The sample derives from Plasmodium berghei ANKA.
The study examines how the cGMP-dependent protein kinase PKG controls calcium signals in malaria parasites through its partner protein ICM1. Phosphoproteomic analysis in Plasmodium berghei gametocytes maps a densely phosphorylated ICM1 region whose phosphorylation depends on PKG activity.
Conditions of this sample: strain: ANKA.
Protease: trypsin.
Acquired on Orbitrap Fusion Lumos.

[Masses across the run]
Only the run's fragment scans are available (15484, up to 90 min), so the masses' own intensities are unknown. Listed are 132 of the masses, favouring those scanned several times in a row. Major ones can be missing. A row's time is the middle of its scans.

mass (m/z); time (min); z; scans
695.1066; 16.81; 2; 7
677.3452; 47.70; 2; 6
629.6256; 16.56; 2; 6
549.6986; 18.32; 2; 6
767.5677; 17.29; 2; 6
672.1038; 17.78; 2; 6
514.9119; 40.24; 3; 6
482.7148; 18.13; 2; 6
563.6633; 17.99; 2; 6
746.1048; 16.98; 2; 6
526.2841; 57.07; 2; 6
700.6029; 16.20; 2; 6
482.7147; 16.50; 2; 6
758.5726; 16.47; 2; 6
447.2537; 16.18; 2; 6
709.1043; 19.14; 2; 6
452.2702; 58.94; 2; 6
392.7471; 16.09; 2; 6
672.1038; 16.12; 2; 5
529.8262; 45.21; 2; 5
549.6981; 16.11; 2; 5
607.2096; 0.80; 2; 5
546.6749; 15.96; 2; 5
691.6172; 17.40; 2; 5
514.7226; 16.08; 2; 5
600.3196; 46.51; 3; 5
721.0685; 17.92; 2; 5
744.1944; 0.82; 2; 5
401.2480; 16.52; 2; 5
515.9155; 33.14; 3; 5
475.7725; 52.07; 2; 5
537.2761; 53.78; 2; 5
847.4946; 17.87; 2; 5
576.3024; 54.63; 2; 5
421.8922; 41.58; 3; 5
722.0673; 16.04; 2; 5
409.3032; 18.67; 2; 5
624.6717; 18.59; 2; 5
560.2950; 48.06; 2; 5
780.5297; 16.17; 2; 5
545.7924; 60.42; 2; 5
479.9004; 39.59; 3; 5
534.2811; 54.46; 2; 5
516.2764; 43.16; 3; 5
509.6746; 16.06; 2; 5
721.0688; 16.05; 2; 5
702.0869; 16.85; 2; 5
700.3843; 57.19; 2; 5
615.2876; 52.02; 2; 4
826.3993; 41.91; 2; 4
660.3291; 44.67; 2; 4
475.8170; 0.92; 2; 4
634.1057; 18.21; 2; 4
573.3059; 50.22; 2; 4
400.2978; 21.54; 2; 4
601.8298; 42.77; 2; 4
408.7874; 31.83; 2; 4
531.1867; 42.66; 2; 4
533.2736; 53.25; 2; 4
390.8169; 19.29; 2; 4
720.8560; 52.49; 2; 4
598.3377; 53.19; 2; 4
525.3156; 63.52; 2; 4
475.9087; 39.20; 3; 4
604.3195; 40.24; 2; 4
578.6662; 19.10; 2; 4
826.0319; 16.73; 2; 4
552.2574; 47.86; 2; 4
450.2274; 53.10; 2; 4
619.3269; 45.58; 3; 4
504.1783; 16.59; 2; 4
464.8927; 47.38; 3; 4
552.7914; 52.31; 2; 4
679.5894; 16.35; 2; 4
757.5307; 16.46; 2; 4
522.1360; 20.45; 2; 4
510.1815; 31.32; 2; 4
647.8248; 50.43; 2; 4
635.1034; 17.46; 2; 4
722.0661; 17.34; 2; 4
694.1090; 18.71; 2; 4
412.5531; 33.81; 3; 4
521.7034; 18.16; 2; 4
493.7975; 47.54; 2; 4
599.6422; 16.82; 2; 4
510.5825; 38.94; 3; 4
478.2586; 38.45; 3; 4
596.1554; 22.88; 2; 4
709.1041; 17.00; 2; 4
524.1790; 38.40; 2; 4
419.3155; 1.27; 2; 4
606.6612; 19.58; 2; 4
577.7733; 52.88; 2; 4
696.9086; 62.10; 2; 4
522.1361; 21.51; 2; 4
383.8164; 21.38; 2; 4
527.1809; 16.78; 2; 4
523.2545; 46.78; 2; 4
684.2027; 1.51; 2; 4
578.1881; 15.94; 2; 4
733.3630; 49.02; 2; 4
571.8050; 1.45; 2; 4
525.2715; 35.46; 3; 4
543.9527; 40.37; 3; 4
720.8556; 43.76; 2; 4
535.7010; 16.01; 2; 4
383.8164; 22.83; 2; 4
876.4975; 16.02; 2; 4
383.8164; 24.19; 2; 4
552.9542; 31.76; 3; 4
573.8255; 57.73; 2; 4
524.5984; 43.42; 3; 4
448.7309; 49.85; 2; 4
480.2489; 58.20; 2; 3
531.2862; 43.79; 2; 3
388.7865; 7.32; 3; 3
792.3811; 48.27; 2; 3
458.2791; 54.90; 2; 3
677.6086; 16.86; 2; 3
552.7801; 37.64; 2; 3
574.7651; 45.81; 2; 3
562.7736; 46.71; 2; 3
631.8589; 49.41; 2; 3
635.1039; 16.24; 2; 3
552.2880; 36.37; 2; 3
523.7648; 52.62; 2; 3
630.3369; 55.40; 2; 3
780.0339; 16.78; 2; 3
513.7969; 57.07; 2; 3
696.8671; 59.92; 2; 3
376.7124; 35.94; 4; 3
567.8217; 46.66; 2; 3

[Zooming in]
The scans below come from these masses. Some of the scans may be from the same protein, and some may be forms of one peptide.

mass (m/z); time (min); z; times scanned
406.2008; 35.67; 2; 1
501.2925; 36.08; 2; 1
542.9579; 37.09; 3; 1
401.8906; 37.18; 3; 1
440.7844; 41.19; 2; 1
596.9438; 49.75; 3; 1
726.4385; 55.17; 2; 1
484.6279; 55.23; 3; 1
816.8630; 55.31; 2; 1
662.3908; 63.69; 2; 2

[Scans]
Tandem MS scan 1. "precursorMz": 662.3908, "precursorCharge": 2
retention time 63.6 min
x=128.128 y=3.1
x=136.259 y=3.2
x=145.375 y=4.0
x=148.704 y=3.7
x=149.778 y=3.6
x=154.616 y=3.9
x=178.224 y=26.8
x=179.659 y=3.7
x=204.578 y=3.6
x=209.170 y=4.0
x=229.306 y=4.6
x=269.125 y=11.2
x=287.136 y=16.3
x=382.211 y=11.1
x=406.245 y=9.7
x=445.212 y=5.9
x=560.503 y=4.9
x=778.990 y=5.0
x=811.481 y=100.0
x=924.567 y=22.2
Plausible peptides:
1. ANTLIPLQNALR | 0.90
Source protein: Glideosome-associated connector (PBANKA_1137800, A0A509APX7)
Peaks accounted for: y7 (811.481), y8 (924.567), b3 (287.136), b3-H2O (269.125), b4-H2O (382.211), y7²⁺ (406.245)

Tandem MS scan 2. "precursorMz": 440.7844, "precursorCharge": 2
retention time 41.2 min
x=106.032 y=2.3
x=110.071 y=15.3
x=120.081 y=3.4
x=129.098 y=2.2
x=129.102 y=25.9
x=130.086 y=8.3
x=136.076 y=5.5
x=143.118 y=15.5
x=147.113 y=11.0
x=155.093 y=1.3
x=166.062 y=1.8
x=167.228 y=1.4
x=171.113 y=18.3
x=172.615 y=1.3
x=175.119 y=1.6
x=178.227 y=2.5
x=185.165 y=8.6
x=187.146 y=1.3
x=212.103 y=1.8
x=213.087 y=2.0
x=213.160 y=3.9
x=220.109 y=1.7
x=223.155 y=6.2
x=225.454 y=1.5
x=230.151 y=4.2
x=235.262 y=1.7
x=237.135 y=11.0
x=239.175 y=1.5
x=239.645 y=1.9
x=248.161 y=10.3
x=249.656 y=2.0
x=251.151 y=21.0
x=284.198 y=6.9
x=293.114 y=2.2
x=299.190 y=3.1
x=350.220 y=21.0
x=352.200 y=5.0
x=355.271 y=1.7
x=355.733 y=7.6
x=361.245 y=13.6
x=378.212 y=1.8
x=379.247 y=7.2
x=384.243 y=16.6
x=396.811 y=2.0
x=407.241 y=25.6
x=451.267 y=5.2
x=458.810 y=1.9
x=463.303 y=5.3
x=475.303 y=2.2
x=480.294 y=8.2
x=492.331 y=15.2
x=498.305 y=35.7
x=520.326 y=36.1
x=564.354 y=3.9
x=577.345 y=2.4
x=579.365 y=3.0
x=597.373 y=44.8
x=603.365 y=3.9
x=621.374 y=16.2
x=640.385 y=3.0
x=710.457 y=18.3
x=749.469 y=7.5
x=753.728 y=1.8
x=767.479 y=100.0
Plausible peptides:
1. IGIVHLTK | 0.99
Source protein: Glideosome-associated connector (PBANKA_1137800, A0A509APX7)
Peaks accounted for: y7 (767.479), y5 (597.373), b5 (520.326), y4 (498.305), y1-H2O (129.102), int GIVH (407.241), int HL (251.151), int IVH (350.220), b2 (171.113), y6 (710.457), y7²⁺ (384.243), a2 (143.118), imm H (110.071), a5 (492.331), y3 (361.245), y1 (147.113), int VH (237.135), y2 (248.161), int IV-CO (185.165), y1-NH3 (130.086), y4-H2O (480.294), y6²⁺ (355.733), y7-H2O (749.469), b3 (284.198), int HL-CO (223.155), int IVHL (463.303), int VHLT (451.267), int HLT (352.200), y2-H2O (230.151), int IV (213.160), y5²⁺ (299.190), y5-H2O (579.365), y4²⁺ (249.656)

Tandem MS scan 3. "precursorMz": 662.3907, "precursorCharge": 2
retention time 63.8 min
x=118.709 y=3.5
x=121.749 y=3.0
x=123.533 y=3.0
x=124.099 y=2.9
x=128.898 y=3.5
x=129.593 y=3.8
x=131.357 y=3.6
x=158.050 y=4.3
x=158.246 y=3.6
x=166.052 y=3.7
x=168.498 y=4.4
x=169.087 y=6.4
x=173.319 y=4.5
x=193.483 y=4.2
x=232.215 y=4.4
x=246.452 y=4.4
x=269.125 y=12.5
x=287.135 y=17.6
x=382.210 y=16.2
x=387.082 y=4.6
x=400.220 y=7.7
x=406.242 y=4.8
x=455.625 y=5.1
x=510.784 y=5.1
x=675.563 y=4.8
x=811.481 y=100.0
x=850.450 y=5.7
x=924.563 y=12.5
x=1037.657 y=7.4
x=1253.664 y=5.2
Same precursor as scan 1 and at about the same time. The peaks in common include scan 1's b3, y7, y7²⁺ and y8.
Plausible peptides:
1. ANTLIPLQNALR | 0.90
Source protein: Glideosome-associated connector (PBANKA_1137800, A0A509APX7)
Peaks accounted for: y7 (811.481), b3 (287.135), b4-H2O (382.210), b3-H2O (269.125), y8 (924.563), b4 (400.220), y9 (1037.657), y7²⁺ (406.242)

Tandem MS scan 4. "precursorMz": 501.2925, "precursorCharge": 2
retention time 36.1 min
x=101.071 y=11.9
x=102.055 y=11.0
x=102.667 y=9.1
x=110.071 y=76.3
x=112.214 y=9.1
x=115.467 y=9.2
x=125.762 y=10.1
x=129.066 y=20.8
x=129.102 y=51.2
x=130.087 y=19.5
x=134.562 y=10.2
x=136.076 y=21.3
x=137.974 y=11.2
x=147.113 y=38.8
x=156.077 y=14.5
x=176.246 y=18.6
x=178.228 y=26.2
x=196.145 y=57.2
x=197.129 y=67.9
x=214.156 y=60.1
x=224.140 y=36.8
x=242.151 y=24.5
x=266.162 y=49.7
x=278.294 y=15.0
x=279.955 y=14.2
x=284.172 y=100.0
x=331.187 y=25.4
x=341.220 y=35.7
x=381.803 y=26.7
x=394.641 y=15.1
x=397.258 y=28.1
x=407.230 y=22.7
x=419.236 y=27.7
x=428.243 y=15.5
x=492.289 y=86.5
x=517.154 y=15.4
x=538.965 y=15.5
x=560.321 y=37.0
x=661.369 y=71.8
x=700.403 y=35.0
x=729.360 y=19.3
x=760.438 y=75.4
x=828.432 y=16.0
Plausible peptides:
1. QIVTYIHK | 0.99
Source protein: Glideosome-associated connector (PBANKA_1137800, A0A509APX7)
Peaks accounted for: y2 (284.172), prec-H2O²⁺ (492.289), imm H (110.071), y6 (760.438), y5 (661.369), a2 (214.156), y1-H2O (129.102), y2-H2O (266.162), y1 (147.113), y4 (560.321), b2-H2O (224.140), b3 (341.220), b6-H2O (700.403), y3 (397.258), b7-H2O²⁺ (419.236), y5²⁺ (331.187), b2 (242.151), imm Y (136.076), y1-NH3 (130.087), b7²⁺ (428.243), a1 (101.071)

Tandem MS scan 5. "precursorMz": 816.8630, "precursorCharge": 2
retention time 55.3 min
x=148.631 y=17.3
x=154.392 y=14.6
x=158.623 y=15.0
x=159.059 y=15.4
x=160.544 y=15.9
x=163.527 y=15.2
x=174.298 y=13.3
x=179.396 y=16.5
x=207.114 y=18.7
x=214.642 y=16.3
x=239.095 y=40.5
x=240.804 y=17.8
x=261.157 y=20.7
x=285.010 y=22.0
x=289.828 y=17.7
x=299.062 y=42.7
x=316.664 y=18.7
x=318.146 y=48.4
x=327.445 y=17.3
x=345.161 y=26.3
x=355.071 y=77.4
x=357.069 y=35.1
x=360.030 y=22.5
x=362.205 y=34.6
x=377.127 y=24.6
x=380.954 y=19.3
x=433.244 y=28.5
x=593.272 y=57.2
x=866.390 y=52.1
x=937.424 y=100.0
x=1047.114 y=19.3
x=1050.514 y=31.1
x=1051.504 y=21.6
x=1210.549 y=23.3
Plausible peptides:
1. STFSC[+57.0215]LAC[+57.0215]IC[+57.0215]ATNK | 0.99
Source protein: Glideosome-associated connector (PBANKA_1137800, A0A509APX7)
Peaks accounted for: y8 (937.424), y5 (593.272), y7 (866.390), b3-H2O (318.146), y3 (362.205), y9 (1050.514), y4 (433.244), int C[+57.0215]LA (345.161), y10 (1210.549), y2 (261.157)

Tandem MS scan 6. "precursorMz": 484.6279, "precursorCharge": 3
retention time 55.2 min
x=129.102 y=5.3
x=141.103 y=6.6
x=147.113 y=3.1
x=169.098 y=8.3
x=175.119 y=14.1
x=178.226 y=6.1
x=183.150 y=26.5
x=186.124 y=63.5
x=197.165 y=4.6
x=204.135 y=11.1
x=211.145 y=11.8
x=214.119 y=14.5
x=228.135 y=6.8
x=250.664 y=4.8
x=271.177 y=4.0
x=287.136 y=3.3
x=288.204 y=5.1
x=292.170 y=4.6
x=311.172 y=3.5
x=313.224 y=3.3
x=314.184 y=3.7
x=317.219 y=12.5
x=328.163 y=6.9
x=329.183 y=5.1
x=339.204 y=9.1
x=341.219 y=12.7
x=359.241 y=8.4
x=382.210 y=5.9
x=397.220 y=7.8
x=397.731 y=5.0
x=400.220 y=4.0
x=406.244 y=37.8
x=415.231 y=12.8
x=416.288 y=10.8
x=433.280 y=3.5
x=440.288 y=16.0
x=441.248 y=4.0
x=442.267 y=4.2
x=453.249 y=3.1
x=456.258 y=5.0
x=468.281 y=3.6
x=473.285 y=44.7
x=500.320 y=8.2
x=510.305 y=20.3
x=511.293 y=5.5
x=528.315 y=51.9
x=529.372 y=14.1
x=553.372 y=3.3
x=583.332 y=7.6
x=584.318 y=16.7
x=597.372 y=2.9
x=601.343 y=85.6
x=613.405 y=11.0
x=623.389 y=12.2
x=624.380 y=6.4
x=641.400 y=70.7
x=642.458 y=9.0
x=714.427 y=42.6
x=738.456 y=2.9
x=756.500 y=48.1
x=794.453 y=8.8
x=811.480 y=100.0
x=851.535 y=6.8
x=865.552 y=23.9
Against scan 1, the neutral mass is about 128.09 Da heavier. The peaks in common include that scan's y7 and y7²⁺. Shifted by that mass: scan 1's b3 to 415.231 (b4 here).
Plausible peptides:
1. KANTLIPLQNALR | 0.99
Source protein: Glideosome-associated connector (PBANKA_1137800, A0A509APX7)
Peaks accounted for: y7 (811.480), y5 (601.343), b6 (641.400), b5 (528.315), y4 (473.285), y6 (714.427), y7²⁺ (406.244), int IP-CO (183.150), b5-H2O (510.305), y5-NH3 (584.318), y1 (175.119), b4 (415.231), b6-H2O (623.389), int IP (211.145), a6 (613.405), int PLQ (339.204), y7-NH3 (794.453), y3 (359.241), a5 (500.320), b4-H2O (397.220), b8 (851.535), b6-NH3 (624.380), b5-NH3 (511.293), y2 (288.204), int NTL (329.183), y4-NH3 (456.258), y7-NH3²⁺ (397.731), int NTLI (442.267), int ANTL (400.220), y2-NH3 (271.177), b3 (314.184), int NTL-H2O (311.172), int ANT (287.136), int PLQN (453.249), b7 (738.456)
Likely co-fragmented peptide: NVNIIVIGK (2+), giving y1 (147.113), y2 (204.135), b2 (214.119), y3 (317.219), b3 (328.163), y4 (416.288), b4 (441.248), y5 (529.372), y6 (642.458), y7 (756.500)

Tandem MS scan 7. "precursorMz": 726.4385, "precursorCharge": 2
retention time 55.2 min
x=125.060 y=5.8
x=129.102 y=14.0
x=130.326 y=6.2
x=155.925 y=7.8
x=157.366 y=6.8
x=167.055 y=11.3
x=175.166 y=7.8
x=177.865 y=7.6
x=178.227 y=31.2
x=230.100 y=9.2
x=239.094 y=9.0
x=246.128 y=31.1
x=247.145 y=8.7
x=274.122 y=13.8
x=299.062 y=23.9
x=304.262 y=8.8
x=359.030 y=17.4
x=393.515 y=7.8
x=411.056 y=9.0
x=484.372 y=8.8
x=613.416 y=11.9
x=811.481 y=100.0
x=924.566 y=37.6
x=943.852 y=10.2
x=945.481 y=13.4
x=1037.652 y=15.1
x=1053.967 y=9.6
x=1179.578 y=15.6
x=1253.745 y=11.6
Against scan 3, this peptide measures about 128.10 Da heavier. Shared peaks include scan 3's y7, y8 and y9.
Plausible peptides:
1. KANTLIPLQNALR | 0.90
Source protein: Glideosome-associated connector (PBANKA_1137800, A0A509APX7)
Peaks accounted for: y7 (811.481), y8 (924.566), y9 (1037.652)

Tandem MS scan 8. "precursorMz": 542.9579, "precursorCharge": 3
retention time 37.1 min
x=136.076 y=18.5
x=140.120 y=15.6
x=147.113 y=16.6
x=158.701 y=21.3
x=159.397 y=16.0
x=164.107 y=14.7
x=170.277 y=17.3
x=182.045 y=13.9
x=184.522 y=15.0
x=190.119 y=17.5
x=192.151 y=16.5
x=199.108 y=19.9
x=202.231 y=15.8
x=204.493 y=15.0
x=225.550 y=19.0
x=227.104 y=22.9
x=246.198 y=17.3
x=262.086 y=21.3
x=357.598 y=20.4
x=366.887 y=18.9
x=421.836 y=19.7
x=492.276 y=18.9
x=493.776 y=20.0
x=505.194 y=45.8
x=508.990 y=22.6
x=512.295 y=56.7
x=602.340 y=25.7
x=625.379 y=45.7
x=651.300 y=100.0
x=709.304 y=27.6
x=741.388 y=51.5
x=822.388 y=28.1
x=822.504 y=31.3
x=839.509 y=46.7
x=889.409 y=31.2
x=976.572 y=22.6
Plausible peptides:
1. RINQLITHPEYDK | 0.99
Source protein: Glideosome-associated connector (PBANKA_1137800, A0A509APX7)
Peaks accounted for: y5 (651.300), b4 (512.295), b7 (839.509), int PEYD (505.194), b5 (625.379), y7 (889.409), b8 (976.572), imm Y (136.076), y1 (147.113)

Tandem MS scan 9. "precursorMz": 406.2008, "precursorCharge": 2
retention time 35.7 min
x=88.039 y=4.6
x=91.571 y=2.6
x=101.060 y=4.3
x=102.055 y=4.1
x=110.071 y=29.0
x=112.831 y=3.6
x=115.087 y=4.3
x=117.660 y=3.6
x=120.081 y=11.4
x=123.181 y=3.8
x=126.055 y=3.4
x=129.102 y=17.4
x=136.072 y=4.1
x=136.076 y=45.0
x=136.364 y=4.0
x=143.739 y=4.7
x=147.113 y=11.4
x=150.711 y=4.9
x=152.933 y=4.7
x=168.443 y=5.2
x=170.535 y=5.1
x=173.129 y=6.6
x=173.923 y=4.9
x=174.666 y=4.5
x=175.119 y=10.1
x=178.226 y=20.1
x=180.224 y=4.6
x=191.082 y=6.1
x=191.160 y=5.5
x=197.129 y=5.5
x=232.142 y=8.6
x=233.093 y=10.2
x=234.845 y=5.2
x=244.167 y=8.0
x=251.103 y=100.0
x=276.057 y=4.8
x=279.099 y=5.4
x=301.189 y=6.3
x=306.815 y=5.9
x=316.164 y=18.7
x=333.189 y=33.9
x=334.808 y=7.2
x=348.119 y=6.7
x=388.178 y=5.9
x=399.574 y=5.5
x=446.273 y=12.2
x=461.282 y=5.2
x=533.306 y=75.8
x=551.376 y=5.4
Plausible peptides:
1. DYSITGR | 0.99
Source protein: Glideosome-associated connector (PBANKA_1137800, A0A509APX7)
Peaks accounted for: a2 (251.103), y5 (533.306), imm Y (136.076), y3 (333.189), y3-NH3 (316.164), y4 (446.273), y1 (175.119), y2 (232.142), b3-H2O (348.119), b2 (279.099), a1 (88.039)

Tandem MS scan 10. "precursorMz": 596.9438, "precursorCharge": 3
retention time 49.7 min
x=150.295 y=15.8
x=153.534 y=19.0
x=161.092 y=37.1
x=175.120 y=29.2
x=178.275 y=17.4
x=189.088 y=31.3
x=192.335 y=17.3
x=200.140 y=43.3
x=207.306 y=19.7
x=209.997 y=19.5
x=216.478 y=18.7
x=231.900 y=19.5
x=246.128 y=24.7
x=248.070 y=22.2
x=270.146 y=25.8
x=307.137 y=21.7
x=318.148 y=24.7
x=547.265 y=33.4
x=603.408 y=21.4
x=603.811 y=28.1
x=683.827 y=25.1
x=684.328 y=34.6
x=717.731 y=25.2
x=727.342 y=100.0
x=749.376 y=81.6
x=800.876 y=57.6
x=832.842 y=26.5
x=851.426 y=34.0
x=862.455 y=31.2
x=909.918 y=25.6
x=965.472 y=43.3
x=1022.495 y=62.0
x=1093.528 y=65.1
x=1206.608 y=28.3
Relative to scan 5, the neutral mass is about 156.10 Da heavier. Shifted by that mass: that scan's y5 to 749.376 (y6 here), y7 to 1022.495 (y8 here), y8 to 1093.528 (y9 here), y9 to 1206.608 (y10 here).
Plausible peptides:
1. STFSC[+57.0215]LAC[+57.0215]IC[+57.0215]ATNKR | 0.99
Source protein: Glideosome-associated connector (PBANKA_1137800, A0A509APX7)
Peaks accounted for: y12²⁺ (727.342), y6 (749.376), y9 (1093.528), y8 (1022.495), y13²⁺ (800.876), a2 (161.092), y11²⁺ isotope (684.328), y9²⁺ (547.265), b2 (189.088), y7 (862.455), y1 (175.120), y10 (1206.608), y10²⁺ (603.811), y11²⁺ (683.827), b3-H2O (318.148), int SC[+57.0215] (248.070)

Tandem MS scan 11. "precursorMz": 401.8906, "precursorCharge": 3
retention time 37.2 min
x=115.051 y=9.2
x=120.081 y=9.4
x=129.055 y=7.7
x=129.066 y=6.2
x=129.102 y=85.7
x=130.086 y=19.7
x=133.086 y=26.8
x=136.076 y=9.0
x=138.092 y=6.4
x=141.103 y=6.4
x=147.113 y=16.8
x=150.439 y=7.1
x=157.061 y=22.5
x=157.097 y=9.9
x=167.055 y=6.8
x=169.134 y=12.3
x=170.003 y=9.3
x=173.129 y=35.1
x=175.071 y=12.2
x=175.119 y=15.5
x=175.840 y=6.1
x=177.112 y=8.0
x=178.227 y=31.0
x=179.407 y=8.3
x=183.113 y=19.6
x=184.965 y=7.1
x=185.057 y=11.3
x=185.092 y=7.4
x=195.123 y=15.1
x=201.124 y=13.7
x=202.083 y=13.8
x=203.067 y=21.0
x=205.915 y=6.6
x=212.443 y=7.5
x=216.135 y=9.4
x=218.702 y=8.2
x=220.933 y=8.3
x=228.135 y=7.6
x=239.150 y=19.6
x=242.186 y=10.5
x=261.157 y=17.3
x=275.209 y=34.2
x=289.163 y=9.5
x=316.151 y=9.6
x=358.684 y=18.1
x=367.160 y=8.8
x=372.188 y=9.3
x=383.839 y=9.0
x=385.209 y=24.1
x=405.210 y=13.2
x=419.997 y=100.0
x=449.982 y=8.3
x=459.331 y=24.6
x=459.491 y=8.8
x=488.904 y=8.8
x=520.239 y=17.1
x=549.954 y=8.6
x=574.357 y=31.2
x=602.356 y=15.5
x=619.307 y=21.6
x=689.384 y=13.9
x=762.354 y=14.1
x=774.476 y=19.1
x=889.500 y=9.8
Plausible peptides:
1. INSDSLDAIKK | 0.95
Source protein: Glideosome-associated connector (PBANKA_1137800, A0A509APX7)
Peaks accounted for: y1-H2O (129.102), y2 (275.209), y5 (574.357), y4 (459.331), y1-NH3 (130.086), y7 (774.476), y1 (147.113), y8 (889.500), b2 (228.135)

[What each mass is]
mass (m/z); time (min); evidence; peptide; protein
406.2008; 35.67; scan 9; DYSITGR; Glideosome-associated connector (A0A509APX7)
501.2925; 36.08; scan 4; QIVTYIHK; Glideosome-associated connector (A0A509APX7)
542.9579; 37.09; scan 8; RINQLITHPEYDK; Glideosome-associated connector (A0A509APX7)
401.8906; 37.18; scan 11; INSDSLDAIKK; Glideosome-associated connector (A0A509APX7)
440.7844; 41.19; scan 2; IGIVHLTK; Glideosome-associated connector (A0A509APX7)
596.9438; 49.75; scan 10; STFSC[+57.0215]LAC[+57.0215]IC[+57.0215]ATNKR; Glideosome-associated connector (A0A509APX7)
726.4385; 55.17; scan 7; KANTLIPLQNALR; Glideosome-associated connector (A0A509APX7)
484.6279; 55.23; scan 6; KANTLIPLQNALR; Glideosome-associated connector (A0A509APX7)
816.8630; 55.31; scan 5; STFSC[+57.0215]LAC[+57.0215]IC[+57.0215]ATNK; Glideosome-associated connector (A0A509APX7)
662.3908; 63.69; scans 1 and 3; ANTLIPLQNALR; Glideosome-associated connector (A0A509APX7)

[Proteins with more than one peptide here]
- Scans 1, 2, 3, 4, 5, 6, 7, 8, 9, 10 and 11: 9 peptides of Glideosome-associated connector (PBANKA_1137800, A0A509APX7). These scans cover residues 758-765, 786-808, 906-912, 934-941 and 1013-1039 of its 2605 residues.